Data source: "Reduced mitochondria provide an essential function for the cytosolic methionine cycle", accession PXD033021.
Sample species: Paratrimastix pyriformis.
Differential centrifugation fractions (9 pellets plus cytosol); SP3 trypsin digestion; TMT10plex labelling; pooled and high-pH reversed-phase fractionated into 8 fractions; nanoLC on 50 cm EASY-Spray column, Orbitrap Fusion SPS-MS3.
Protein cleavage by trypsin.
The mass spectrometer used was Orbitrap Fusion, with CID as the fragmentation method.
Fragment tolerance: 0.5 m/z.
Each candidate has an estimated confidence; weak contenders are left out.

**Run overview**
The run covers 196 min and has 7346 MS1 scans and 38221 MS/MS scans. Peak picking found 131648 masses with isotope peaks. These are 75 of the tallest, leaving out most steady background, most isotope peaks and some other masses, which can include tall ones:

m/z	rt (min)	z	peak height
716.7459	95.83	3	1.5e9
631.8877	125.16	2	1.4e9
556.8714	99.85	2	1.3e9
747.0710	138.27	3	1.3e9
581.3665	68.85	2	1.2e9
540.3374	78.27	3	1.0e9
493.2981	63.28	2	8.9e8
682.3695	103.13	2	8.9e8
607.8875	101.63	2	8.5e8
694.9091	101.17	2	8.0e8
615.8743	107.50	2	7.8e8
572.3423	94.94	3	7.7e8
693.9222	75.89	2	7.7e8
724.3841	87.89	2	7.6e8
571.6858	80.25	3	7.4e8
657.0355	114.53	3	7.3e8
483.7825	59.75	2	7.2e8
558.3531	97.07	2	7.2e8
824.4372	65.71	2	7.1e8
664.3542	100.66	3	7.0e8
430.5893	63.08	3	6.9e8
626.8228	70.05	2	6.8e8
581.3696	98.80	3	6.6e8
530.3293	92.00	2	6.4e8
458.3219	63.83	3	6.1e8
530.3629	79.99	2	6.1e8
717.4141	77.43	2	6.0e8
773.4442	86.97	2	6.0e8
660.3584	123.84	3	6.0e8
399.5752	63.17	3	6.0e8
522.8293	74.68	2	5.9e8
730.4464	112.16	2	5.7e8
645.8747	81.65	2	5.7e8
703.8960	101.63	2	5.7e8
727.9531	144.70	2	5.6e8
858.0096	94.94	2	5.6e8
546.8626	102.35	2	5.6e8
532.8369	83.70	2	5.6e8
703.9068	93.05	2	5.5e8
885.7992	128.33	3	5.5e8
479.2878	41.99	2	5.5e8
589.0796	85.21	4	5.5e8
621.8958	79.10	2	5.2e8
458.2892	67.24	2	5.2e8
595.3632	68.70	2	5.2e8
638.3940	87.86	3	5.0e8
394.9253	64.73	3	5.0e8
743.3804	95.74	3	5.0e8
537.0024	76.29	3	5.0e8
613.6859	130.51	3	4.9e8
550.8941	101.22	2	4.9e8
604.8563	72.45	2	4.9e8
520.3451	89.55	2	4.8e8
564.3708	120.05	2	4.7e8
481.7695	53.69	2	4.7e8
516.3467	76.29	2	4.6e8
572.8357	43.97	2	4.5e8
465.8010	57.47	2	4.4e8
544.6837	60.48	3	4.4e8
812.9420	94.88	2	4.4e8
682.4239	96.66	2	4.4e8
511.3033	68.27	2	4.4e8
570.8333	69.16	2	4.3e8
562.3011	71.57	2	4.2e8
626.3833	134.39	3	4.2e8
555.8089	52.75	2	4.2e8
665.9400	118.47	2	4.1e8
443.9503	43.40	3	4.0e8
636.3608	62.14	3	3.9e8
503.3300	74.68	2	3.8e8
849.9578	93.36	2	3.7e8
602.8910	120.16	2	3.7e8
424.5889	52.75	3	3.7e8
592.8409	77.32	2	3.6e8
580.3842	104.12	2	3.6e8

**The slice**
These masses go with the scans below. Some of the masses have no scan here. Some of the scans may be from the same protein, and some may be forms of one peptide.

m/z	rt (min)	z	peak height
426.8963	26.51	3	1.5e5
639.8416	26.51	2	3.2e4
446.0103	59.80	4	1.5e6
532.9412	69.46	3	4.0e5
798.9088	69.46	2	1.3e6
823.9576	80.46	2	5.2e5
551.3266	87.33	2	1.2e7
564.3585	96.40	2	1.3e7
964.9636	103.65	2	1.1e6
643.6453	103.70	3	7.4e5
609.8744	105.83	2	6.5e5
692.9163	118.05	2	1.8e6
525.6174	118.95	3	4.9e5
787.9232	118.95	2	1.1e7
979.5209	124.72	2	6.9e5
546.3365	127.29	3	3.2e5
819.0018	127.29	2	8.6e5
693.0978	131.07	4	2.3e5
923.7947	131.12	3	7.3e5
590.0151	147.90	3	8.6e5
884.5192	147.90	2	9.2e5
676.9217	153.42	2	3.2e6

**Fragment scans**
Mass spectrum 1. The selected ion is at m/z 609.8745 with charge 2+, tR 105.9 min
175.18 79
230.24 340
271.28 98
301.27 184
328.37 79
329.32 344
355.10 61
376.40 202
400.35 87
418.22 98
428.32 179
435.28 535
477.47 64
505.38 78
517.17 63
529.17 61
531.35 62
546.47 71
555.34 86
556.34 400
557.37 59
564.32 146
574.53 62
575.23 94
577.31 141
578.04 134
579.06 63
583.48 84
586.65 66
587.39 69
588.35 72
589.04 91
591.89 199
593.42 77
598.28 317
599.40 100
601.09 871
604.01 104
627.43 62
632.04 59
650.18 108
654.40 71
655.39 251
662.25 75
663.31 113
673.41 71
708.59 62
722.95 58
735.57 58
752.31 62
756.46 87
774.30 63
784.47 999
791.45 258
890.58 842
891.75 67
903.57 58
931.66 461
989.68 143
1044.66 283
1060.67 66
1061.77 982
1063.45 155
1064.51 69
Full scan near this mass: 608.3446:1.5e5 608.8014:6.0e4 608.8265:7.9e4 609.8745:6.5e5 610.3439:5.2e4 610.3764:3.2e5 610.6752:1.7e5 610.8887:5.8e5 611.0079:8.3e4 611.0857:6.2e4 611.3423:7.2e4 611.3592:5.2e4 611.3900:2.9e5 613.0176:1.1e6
Annotation:
| m/z | ion |
|---|---|
| 175.18 | y1 |
| 271.28 | y2-NH3 |
| 301.27 | a1 |
| 329.32 | b1 |
| 400.35 | a2 |
| 418.22 | y3-NH3 |
| 428.32 | b2 |
| 435.28 | y3 |
| 556.34 | b3 |
| 557.37 | b3 M+1 |
| 564.32 | y4 |
| 601.09 | precursor-H2O++ |
| 627.43 | a4 |
| 655.39 | b4 |
| 663.31 | y5 |
| 756.46 | a5 |
| 784.47 | b5 |
| 791.45 | y6 |
| 890.58 | y7 |
| 891.75 | y7 M+1 |
| 903.57 | a6 |
| 931.66 | b6 |
| 1044.66 | b7 |
Candidate: [TMT6plex]-VVQVEFLR
Probability: 0.99
Source protein: TBC1 domain family member 31 (PAPYR_2351, A0ABQ8UQ72)

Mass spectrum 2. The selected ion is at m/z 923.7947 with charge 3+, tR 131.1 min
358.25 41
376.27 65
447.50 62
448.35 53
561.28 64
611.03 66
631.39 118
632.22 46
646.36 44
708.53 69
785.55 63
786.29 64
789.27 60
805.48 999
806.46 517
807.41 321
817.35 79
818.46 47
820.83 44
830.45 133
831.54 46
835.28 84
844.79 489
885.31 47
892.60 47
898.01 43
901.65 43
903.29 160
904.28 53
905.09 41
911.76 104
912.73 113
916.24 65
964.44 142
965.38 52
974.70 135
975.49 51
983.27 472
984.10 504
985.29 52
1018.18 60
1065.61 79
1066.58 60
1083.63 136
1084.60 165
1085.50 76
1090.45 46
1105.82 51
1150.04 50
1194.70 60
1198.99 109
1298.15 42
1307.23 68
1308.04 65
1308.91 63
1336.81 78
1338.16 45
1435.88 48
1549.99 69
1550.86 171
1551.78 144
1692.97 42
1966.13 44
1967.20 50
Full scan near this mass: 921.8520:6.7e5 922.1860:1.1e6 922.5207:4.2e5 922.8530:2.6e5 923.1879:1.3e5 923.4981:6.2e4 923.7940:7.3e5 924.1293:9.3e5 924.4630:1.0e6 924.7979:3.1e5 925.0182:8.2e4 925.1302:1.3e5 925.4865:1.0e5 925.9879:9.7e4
Annotation:
| m/z | ion |
|---|---|
| 358.25 | y1-H2O |
| 376.27 | y1 |
| 447.50 | y2 |
| 561.28 | y3 |
| 611.03 | y8++ |
| 631.39 | b4 |
| 632.22 | b4 M+1 |
| 708.53 | y4 |
| 805.48 | y5 |
| 806.46 | y5 M+1 |
| 817.35 | b5 |
| 818.46 | b5 M+1 |
| 835.28 | b12-H2O++ |
| 903.29 | y13++ or y6-NH3 |
| 964.44 | b6 |
| 965.38 | b6 M+1 |
| 983.27 | b14++ |
| 1083.63 | y7 |
| 1198.99 | y17++ |
| 1549.99 | b11 |
Candidate: [TMT6plex]-GSEQWFTQQLDHYDPFNAK[TMT6plex]
Probability: 0.99
Source protein: Thymus-specific serine protease (PAPYR_4796, A0ABQ8UP29)

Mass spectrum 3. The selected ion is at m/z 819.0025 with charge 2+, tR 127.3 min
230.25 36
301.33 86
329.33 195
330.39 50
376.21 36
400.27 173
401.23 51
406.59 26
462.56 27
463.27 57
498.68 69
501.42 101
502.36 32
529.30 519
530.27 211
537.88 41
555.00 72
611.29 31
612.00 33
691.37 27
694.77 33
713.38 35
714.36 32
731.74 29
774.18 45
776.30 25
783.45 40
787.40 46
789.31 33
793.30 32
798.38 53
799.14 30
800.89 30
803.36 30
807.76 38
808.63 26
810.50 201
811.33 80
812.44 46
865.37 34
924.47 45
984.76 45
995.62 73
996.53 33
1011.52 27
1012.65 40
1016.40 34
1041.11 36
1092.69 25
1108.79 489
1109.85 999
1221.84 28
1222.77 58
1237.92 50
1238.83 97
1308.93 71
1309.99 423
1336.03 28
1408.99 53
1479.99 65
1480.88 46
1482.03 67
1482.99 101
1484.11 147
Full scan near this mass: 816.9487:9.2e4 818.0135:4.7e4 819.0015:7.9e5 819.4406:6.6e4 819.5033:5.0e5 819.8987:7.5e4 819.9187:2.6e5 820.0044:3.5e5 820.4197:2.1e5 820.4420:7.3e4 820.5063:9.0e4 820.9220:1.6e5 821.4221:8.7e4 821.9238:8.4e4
Annotation:
| m/z | ion |
|---|---|
| 301.33 | a1 |
| 329.33 | b1 |
| 400.27 | b2 |
| 401.23 | b2 M+1 |
| 501.42 | a3 |
| 529.30 | y5 or b3 |
| 713.38 | y7 |
| 783.45 | a6 |
| 924.47 | b7 |
| 995.62 | b8 |
| 996.53 | b8 M+1 |
| 1011.52 | y10 |
| 1108.79 | y11 |
| 1221.84 | b10 |
| 1237.92 | y12 |
| 1308.93 | y13 |
Candidate: [TMT6plex]-VAEPGQIAIILAGR
Probability: 0.99
Source protein: 60S ribosomal protein L6-B (PAPYR_9642, A0ABQ8UDH0)

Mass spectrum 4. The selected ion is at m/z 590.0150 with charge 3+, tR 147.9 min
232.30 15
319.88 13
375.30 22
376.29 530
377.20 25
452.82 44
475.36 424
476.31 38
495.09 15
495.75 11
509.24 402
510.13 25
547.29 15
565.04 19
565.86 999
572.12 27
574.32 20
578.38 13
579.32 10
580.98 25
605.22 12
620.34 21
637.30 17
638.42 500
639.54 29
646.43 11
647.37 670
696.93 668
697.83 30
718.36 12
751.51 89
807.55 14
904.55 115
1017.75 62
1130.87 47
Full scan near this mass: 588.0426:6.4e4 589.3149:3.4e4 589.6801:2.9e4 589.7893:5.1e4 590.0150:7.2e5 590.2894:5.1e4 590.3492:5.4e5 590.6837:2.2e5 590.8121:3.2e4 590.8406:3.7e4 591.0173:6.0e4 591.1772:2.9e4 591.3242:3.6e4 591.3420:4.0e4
Annotation:
| m/z | ion |
|---|---|
| 376.29 | y1 |
| 377.20 | y1 M+1 |
| 452.82 | b6++ |
| 475.36 | y2 |
| 476.31 | y2 M+1 |
| 509.24 | b7++ |
| 565.86 | b8++ |
| 620.34 | y3-H2O |
| 638.42 | y3 |
| 639.54 | y3 M+1 |
| 647.37 | b9++ |
| 696.93 | b10++ |
| 751.51 | y4 |
| 904.55 | b6 |
| 1017.75 | b7 |
Candidate: [TMT6plex]-YPDIADILYVK[TMT6plex]
Probability: 0.99
Source protein: Histidine kinase (PAPYR_3615, A0ABQ8UM18)

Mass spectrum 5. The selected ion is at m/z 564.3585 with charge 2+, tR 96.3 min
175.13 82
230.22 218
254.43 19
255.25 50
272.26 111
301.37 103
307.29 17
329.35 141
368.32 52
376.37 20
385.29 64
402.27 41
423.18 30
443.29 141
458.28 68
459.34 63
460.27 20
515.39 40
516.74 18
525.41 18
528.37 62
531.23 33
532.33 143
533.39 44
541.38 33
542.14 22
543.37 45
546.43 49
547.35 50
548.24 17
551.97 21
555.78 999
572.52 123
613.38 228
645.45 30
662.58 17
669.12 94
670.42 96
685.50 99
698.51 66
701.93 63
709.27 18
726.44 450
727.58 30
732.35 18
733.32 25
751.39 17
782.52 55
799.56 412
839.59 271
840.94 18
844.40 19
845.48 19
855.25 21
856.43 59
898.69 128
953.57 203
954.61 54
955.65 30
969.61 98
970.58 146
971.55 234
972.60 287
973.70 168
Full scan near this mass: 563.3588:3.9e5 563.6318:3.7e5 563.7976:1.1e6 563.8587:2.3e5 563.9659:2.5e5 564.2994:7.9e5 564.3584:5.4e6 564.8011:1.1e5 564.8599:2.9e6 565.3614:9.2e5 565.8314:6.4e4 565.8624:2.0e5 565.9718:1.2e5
Annotation:
| m/z | ion |
|---|---|
| 175.13 | y1 |
| 301.37 | a1 |
| 329.35 | b1 |
| 385.29 | y3-NH3 |
| 402.27 | y3 |
| 443.29 | b2 |
| 515.39 | y4 |
| 528.37 | a3 |
| 555.78 | precursor-H2O++ |
| 572.52 | y5 |
| 613.38 | b4 |
| 685.50 | y6 |
| 698.51 | a5 |
| 726.44 | b5 |
| 727.58 | b5 M+1 |
| 782.52 | y7-NH3 |
| 799.56 | y7 |
| 839.59 | b6 |
| 953.57 | b7 |
| 954.61 | b7 M+1 |
Candidate: [TMT6plex]-VNLGILNR
Probability: 0.99
Source protein: formate--tetrahydrofolate ligase (PAPYR_5307, A0ABQ8UMU2)

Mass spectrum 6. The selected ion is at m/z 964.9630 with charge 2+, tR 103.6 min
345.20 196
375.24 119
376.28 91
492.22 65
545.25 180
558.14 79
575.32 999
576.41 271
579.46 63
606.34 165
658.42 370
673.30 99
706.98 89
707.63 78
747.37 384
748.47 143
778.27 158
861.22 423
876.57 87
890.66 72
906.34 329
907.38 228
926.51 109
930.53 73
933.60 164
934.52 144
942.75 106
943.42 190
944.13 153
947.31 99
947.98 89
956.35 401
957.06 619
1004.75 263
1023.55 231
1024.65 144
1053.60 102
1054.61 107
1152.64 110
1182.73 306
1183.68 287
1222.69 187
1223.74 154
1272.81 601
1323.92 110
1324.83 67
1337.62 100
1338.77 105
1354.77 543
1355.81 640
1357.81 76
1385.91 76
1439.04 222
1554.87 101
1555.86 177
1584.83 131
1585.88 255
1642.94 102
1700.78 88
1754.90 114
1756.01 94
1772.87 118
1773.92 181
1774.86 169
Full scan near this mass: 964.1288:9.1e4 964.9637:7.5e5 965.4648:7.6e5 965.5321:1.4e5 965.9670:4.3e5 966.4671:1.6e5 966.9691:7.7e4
Annotation:
| m/z | ion |
|---|---|
| 345.20 | b1 |
| 375.24 | y3 |
| 492.22 | b2 |
| 558.14 | y5-NH3 |
| 575.32 | y5 |
| 576.41 | y5 M+1 |
| 606.34 | b3 |
| 673.30 | y6-NH3 |
| 707.63 | b4 |
| 747.37 | y7 |
| 748.47 | y7 M+1 |
| 778.27 | b5 |
| 876.57 | y8 |
| 906.34 | b6 |
| 907.38 | b6 M+1 |
| 956.35 | precursor-H2O++ |
| 1023.55 | y9 |
| 1024.65 | y9 M+1 |
| 1053.60 | b7 |
| 1182.73 | b8 |
| 1183.68 | b8 M+1 |
| 1222.69 | y11 |
| 1223.74 | y11 M+1 |
| 1337.62 | b10-NH3 |
| 1354.77 | b10 |
| 1554.87 | b12 |
| 1584.83 | y14 |
| 1754.90 | b14 |
| 1756.01 | b14 M+1 |
Candidate: [TMT6plex]-DFNTAQFEGDAESLR
Probability: 0.99
Source protein: Histidine kinase (PAPYR_3615, A0ABQ8UM18)

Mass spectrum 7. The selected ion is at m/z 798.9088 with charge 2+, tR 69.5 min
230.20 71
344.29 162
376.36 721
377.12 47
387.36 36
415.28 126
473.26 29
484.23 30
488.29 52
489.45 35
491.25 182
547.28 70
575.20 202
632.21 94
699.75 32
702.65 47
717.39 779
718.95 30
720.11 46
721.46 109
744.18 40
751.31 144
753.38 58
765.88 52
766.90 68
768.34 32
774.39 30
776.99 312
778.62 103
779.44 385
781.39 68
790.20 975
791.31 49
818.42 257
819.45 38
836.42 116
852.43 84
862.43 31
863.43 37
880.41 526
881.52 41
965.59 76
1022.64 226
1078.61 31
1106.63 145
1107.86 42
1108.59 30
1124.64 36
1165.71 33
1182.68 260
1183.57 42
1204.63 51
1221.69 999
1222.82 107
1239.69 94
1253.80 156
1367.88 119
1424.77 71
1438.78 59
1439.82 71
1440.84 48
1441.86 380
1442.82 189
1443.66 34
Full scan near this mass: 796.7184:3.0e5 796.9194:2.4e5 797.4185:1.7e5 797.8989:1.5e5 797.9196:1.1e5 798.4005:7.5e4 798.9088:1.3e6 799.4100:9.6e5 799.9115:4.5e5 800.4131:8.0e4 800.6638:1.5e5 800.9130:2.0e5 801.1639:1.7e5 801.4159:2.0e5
Annotation:
| m/z | ion |
|---|---|
| 344.29 | b1 |
| 376.36 | y1 |
| 387.36 | a2 |
| 415.28 | b2 |
| 473.26 | y2-H2O |
| 491.25 | y2 |
| 547.28 | a3 |
| 575.20 | b3 |
| 632.21 | b4 |
| 717.39 | y4 |
| 779.44 | b5 |
| 790.20 | precursor-H2O++ |
| 818.42 | y5 |
| 819.45 | y5 M+1 |
| 852.43 | a6 |
| 862.43 | b6-H2O |
| 863.43 | b6-NH3 |
| 880.41 | b6 |
| 881.52 | b6 M+1 |
| 965.59 | y6 |
| 1022.64 | y7 |
| 1078.61 | a8 |
| 1106.63 | b8 |
| 1165.71 | y8-NH3 |
| 1182.68 | y8 |
| 1183.57 | y8 M+1 |
| 1204.63 | b9-NH3 |
| 1221.69 | b9 |
| 1222.82 | b9 M+1 |
| 1253.80 | y9 |
Candidate: [TMT6plex]-NAC[Carbamidomethyl]GFTPEDK[TMT6plex]
Probability: 0.99
Source protein: Ankyrin (PAPYR_6699, A0ABQ8UEU3)

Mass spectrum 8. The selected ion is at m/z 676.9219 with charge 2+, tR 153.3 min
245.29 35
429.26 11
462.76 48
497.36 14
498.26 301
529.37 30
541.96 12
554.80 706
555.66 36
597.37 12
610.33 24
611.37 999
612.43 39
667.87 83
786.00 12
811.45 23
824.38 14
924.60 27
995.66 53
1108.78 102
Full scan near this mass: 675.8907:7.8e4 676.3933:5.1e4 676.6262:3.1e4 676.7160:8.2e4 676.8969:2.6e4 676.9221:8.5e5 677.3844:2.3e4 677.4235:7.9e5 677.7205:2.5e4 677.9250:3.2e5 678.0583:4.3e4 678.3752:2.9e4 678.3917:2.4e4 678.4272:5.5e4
Compared with scan 3, the neutral mass is about 284.16 Da lighter. The peaks in common include scan 3's b7 and b8. Moved by the same mass: scan 3's y7 to 429.26 (y4 here).
Annotation:
| m/z | ion |
|---|---|
| 245.29 | y2 |
| 429.26 | y4 |
| 529.37 | b3 |
| 667.87 | precursor-H2O++ |
| 811.45 | b6 |
| 924.60 | b7 |
| 995.66 | b8 |
| 1108.78 | b9 |
Candidate: [TMT6plex]-VAEPGQIAIIL
Probability: 0.90
Source protein: 60S ribosomal protein L6-B (PAPYR_9642, A0ABQ8UDH0)

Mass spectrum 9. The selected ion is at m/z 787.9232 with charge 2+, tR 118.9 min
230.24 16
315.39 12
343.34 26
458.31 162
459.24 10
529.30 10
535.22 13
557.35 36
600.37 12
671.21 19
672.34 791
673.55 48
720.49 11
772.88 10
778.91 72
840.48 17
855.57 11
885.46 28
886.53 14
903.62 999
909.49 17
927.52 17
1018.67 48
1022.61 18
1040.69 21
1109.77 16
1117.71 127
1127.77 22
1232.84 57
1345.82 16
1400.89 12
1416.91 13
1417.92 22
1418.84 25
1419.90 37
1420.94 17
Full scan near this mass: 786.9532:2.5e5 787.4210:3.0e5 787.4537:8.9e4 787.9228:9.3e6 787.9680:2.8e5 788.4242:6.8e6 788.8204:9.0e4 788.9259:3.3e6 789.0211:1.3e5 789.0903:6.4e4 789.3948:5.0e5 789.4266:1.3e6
Annotation:
| m/z | ion |
|---|---|
| 343.34 | b1 |
| 458.31 | b2 |
| 459.24 | b2 M+1 |
| 557.35 | b3 |
| 672.34 | b4 |
| 778.91 | precursor-H2O++ |
| 885.46 | y8-H2O |
| 903.62 | y8 |
| 1018.67 | y9 |
| 1040.69 | b8 |
| 1117.71 | y10 |
| 1127.77 | b9 |
| 1232.84 | y11 |
| 1400.89 | b11 |
Candidate: [TMT6plex]-LDVDPASISWSR
Probability: 0.99
Source protein: formate--tetrahydrofolate ligase (PAPYR_5307, A0ABQ8UMU2)

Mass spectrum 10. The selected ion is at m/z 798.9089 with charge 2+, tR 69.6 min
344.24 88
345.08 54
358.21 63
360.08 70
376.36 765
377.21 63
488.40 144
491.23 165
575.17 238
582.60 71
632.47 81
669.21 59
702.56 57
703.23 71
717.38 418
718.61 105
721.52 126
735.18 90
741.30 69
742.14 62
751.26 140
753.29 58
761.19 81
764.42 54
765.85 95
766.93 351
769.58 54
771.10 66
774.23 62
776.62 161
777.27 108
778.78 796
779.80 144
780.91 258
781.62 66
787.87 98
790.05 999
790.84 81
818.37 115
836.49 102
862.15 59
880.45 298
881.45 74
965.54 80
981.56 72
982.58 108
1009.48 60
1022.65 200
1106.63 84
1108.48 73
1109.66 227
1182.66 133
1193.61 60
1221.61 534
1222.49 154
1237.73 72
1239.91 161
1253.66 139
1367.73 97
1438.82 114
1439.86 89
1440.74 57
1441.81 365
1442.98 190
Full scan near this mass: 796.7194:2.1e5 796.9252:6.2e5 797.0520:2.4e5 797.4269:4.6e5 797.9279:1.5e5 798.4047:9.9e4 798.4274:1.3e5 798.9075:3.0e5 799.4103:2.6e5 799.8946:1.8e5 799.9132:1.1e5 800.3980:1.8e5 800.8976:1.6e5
Same precursor as scan 7 and at about the same time. Recurring here: scan 7's y1, y2, y4, y5, y6, y7, y8 and y9.
Annotation:
| m/z | ion |
|---|---|
| 344.24 | b1 |
| 358.21 | y1-H2O |
| 376.36 | y1 |
| 377.21 | y1 M+1 |
| 491.23 | y2 |
| 575.17 | b3 |
| 632.47 | b4 |
| 717.38 | y4 |
| 790.05 | precursor-H2O++ |
| 818.37 | y5 |
| 880.45 | b6 |
| 881.45 | b6 M+1 |
| 965.54 | y6 |
| 1022.65 | y7 |
| 1106.63 | b8 |
| 1182.66 | y8 |
| 1193.61 | a9 |
| 1221.61 | b9 |
| 1222.49 | b9 M+1 |
| 1253.66 | y9 |
Candidate: [TMT6plex]-NAC[Carbamidomethyl]GFTPEDK[TMT6plex]
Probability: 0.99
Source protein: Ankyrin (PAPYR_6699, A0ABQ8UEU3)

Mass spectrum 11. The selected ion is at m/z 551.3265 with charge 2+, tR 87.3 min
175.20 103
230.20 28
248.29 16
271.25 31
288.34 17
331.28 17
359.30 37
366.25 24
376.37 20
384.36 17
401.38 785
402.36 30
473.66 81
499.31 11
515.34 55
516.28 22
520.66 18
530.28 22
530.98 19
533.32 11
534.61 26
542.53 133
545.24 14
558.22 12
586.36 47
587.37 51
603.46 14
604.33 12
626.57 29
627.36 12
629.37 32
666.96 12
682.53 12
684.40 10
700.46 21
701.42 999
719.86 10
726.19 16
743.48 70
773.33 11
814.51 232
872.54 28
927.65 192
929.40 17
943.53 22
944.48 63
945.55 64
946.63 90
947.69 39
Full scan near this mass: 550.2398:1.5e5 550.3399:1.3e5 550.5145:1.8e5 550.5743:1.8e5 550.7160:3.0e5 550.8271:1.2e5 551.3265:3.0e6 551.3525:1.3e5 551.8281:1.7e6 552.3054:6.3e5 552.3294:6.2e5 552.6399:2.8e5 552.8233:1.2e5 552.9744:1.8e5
Annotation:
| m/z | ion |
|---|---|
| 175.20 | y1 |
| 271.25 | y2-NH3 |
| 359.30 | b1 |
| 401.38 | y3 |
| 402.36 | y3 M+1 |
| 542.53 | precursor-H2O++ |
| 586.36 | b3 |
| 629.37 | y5 |
| 701.42 | b4 |
| 743.48 | y6 |
| 814.51 | b5 |
| 927.65 | b6 |
Candidate: [TMT6plex]-ENLDLLR
Probability: 0.99
Source protein: formate--tetrahydrofolate ligase (PAPYR_5307, A0ABQ8UMU2)

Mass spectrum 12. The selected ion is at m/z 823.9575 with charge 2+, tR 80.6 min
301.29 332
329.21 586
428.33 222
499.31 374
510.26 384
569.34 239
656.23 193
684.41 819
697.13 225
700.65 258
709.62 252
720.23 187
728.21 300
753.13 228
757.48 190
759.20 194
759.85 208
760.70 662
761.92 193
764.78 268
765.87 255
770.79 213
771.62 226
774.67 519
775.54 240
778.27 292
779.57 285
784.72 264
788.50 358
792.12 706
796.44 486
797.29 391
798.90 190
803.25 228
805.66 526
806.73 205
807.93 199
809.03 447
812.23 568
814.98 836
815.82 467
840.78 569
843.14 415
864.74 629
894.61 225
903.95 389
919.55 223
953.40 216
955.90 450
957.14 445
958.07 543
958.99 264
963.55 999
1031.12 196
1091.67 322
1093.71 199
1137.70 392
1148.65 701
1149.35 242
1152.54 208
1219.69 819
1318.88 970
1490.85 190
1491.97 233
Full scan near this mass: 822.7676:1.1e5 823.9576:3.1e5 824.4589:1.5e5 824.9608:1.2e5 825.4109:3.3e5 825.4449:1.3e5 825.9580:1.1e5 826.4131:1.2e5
Annotation:
| m/z | ion |
|---|---|
| 301.29 | a1 |
| 329.21 | b1 |
| 428.33 | b2 |
| 499.31 | b3 |
| 510.26 | y4 |
| 684.41 | b5 |
| 814.98 | precursor-H2O++ |
| 894.61 | b7 |
| 963.55 | y8 |
| 1091.67 | y9 |
| 1137.70 | b9 |
| 1148.65 | y10 |
| 1219.69 | y11 |
| 1318.88 | y12 |
Candidate: [TMT6plex]-VVAGQPLNEAYTR
Probability: 0.99
Source protein: formate--tetrahydrofolate ligase (PAPYR_5307, A0ABQ8UMU2)

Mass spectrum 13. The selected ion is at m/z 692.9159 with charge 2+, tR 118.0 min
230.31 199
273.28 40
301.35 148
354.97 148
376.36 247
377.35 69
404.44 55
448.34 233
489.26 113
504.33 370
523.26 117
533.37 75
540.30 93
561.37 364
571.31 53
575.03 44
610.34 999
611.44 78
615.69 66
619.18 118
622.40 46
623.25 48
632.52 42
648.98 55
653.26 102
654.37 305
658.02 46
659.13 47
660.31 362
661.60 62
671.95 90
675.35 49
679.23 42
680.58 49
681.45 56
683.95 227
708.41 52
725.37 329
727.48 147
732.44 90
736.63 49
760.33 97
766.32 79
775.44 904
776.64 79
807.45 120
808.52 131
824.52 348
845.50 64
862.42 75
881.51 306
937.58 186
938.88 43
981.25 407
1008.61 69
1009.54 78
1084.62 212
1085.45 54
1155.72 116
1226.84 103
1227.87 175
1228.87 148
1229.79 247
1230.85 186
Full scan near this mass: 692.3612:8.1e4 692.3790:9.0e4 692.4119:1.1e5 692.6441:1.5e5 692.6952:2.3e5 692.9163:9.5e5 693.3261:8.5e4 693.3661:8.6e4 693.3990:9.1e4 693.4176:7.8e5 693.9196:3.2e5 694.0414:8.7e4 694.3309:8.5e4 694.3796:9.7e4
Annotation:
| m/z | ion |
|---|---|
| 273.28 | a1 |
| 301.35 | b1 |
| 376.36 | y1 |
| 377.35 | y1 M+1 |
| 448.34 | b2 |
| 523.26 | y2 |
| 533.37 | a3 |
| 561.37 | b3 |
| 610.34 | y3 |
| 611.44 | y3 M+1 |
| 632.52 | a4 |
| 660.31 | b4 |
| 683.95 | precursor-H2O++ |
| 708.41 | y4-NH3 |
| 725.37 | y4 |
| 775.44 | b5 |
| 807.45 | y5-NH3 |
| 824.52 | y5 |
| 845.50 | b6-NH3 |
| 862.42 | b6 |
| 937.58 | y6 |
| 1009.54 | b7 |
| 1084.62 | y7 |
| 1085.45 | y7 M+1 |
Candidate: [TMT6plex]-AFLVDSFK[TMT6plex]
Probability: 0.99
Source protein: Histidine kinase (PAPYR_3615, A0ABQ8UM18)

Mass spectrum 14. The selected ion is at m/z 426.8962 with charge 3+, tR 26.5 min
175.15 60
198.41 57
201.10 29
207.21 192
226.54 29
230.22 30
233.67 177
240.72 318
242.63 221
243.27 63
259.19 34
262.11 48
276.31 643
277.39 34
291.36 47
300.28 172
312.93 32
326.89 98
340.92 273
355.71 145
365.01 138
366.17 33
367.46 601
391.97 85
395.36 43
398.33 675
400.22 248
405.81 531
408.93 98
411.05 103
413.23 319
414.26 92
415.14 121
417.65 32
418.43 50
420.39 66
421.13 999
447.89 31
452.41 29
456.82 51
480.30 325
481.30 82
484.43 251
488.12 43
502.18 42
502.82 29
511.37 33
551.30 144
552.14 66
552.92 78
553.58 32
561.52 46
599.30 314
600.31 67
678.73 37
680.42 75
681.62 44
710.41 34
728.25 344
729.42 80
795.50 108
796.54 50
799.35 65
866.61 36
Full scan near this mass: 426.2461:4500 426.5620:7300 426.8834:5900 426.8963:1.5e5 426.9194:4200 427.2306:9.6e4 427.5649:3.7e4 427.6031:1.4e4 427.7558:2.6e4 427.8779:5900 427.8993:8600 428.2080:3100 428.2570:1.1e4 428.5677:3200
Annotation:
| m/z | ion |
|---|---|
| 175.15 | y1 |
| 207.21 | y3++ |
| 233.67 | y4-H2O++ |
| 240.72 | b2++ |
| 242.63 | y4++ |
| 259.19 | y2-NH3 |
| 276.31 | y2 |
| 300.28 | y5++ |
| 340.92 | b4++ |
| 355.71 | y6-H2O++ |
| 365.01 | y6++ |
| 367.46 | b1 |
| 398.33 | b5++ |
| 400.22 | y7++ |
| 413.23 | y3 |
| 414.26 | y3 M+1 |
| 421.13 | precursor-H2O+++ |
| 452.41 | a2 |
| 456.82 | y8++ |
| 480.30 | b2 |
| 481.30 | b2 M+1 |
| 484.43 | y4 |
| 551.30 | b3 |
| 552.14 | b3 M+1 |
| 552.92 | b8++ |
| 599.30 | y5 |
| 600.31 | y5 M+1 |
| 680.42 | b4 |
| 728.25 | y6 |
| 729.42 | y6 M+1 |
| 795.50 | b5 |
| 796.54 | b5 M+1 |
| 799.35 | y7 |
| 866.61 | b6 |
Candidate: [TMT6plex]-HLAEDAHTR
Probability: 0.99
Source protein: TBC1 domain family member 31 (PAPYR_2351, A0ABQ8UQ72)

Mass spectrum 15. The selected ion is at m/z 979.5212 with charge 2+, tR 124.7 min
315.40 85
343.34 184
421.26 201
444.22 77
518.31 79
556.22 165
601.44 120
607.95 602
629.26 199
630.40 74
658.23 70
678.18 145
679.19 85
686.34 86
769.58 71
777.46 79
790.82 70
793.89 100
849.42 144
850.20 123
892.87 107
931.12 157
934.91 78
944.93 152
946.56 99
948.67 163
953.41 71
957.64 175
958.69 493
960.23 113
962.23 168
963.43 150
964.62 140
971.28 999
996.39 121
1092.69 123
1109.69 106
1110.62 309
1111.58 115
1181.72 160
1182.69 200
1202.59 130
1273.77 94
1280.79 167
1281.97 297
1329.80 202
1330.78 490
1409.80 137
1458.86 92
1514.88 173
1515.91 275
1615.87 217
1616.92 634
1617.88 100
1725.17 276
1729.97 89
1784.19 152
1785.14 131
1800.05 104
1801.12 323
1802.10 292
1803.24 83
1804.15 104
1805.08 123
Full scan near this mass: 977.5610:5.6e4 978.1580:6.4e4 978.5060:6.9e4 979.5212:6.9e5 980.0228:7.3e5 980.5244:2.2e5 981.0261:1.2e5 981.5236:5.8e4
Annotation:
| m/z | ion |
|---|---|
| 315.40 | a1 |
| 343.34 | b1 |
| 421.26 | y3 |
| 444.22 | b2 |
| 601.44 | a4 |
| 686.34 | b5 |
| 777.46 | y6 |
| 849.42 | b6 |
| 946.56 | b7-NH3 |
| 1092.69 | b8-H2O |
| 1109.69 | y9 |
| 1110.62 | b8 |
| 1111.58 | b8 M+1 |
| 1181.72 | b9 |
| 1280.79 | b10 |
| 1329.80 | y11 |
| 1514.88 | y13 |
| 1615.87 | y14 |
Candidate: [TMT6plex]-LTGQGYNFAVQEFVR
Probability: 0.99
Source protein: TBC1 domain family member 31 (PAPYR_2351, A0ABQ8UQ72)

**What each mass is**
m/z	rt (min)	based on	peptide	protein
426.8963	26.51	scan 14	[TMT6plex]-HLAEDAHTR	TBC1 domain family member 31 (A0ABQ8UQ72)
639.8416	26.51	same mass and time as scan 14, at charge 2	[TMT6plex]-HLAEDAHTR	TBC1 domain family member 31 (A0ABQ8UQ72)
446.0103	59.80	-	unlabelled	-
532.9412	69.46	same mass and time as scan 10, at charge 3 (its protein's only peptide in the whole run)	[TMT6plex]-NAC[Carbamidomethyl]GFTPEDK[TMT6plex]	Ankyrin (A0ABQ8UEU3) (rests on one peptide)
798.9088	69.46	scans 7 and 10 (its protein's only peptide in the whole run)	[TMT6plex]-NAC[Carbamidomethyl]GFTPEDK[TMT6plex]	Ankyrin (A0ABQ8UEU3) (rests on one peptide)
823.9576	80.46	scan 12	[TMT6plex]-VVAGQPLNEAYTR	formate--tetrahydrofolate ligase (A0ABQ8UMU2)
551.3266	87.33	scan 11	[TMT6plex]-ENLDLLR	formate--tetrahydrofolate ligase (A0ABQ8UMU2)
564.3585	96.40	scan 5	[TMT6plex]-VNLGILNR	formate--tetrahydrofolate ligase (A0ABQ8UMU2)
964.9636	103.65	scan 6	[TMT6plex]-DFNTAQFEGDAESLR	Histidine kinase (A0ABQ8UM18)
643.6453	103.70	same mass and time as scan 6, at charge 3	[TMT6plex]-DFNTAQFEGDAESLR	Histidine kinase (A0ABQ8UM18)
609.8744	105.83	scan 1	[TMT6plex]-VVQVEFLR	TBC1 domain family member 31 (A0ABQ8UQ72)
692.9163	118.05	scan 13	[TMT6plex]-AFLVDSFK[TMT6plex]	Histidine kinase (A0ABQ8UM18)
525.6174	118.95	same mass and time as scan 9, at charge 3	[TMT6plex]-LDVDPASISWSR	formate--tetrahydrofolate ligase (A0ABQ8UMU2)
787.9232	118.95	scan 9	[TMT6plex]-LDVDPASISWSR	formate--tetrahydrofolate ligase (A0ABQ8UMU2)
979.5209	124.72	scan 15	[TMT6plex]-LTGQGYNFAVQEFVR	TBC1 domain family member 31 (A0ABQ8UQ72)
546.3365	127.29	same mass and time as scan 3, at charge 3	[TMT6plex]-VAEPGQIAIILAGR	60S ribosomal protein L6-B (A0ABQ8UDH0)
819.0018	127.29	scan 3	[TMT6plex]-VAEPGQIAIILAGR	60S ribosomal protein L6-B (A0ABQ8UDH0)
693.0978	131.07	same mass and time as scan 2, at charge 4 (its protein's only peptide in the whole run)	[TMT6plex]-GSEQWFTQQLDHYDPFNAK[TMT6plex]	Thymus-specific serine protease (A0ABQ8UP29) (rests on one peptide)
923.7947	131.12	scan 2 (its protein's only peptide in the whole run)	[TMT6plex]-GSEQWFTQQLDHYDPFNAK[TMT6plex]	Thymus-specific serine protease (A0ABQ8UP29) (rests on one peptide)
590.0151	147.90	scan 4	[TMT6plex]-YPDIADILYVK[TMT6plex]	Histidine kinase (A0ABQ8UM18)
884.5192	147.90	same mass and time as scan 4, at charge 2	[TMT6plex]-YPDIADILYVK[TMT6plex]	Histidine kinase (A0ABQ8UM18)
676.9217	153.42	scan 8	[TMT6plex]-VAEPGQIAIIL	60S ribosomal protein L6-B (A0ABQ8UDH0)

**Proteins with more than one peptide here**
- Scans 1, 14 and 15: 3 peptides of TBC1 domain family member 31 (PAPYR_2351, A0ABQ8UQ72). These scans cover residues 1647-1654, 2761-2769 and 5282-5296 of its 5430 residues.
- Scans 3 and 8: 2 peptides of 60S ribosomal protein L6-B (PAPYR_9642, A0ABQ8UDH0). These scans cover residues 2-15 of its 145 residues.
- Scans 4, 6 and 13: 3 peptides of Histidine kinase (PAPYR_3615, A0ABQ8UM18). These scans cover residues 386-408 and 907-917 of its 1220 residues.
- Scans 5, 9, 11 and 12: 4 peptides of formate--tetrahydrofolate ligase (PAPYR_5307, A0ABQ8UMU2). These scans cover residues 44-51, 211-222 and 390-409 of its 639 residues.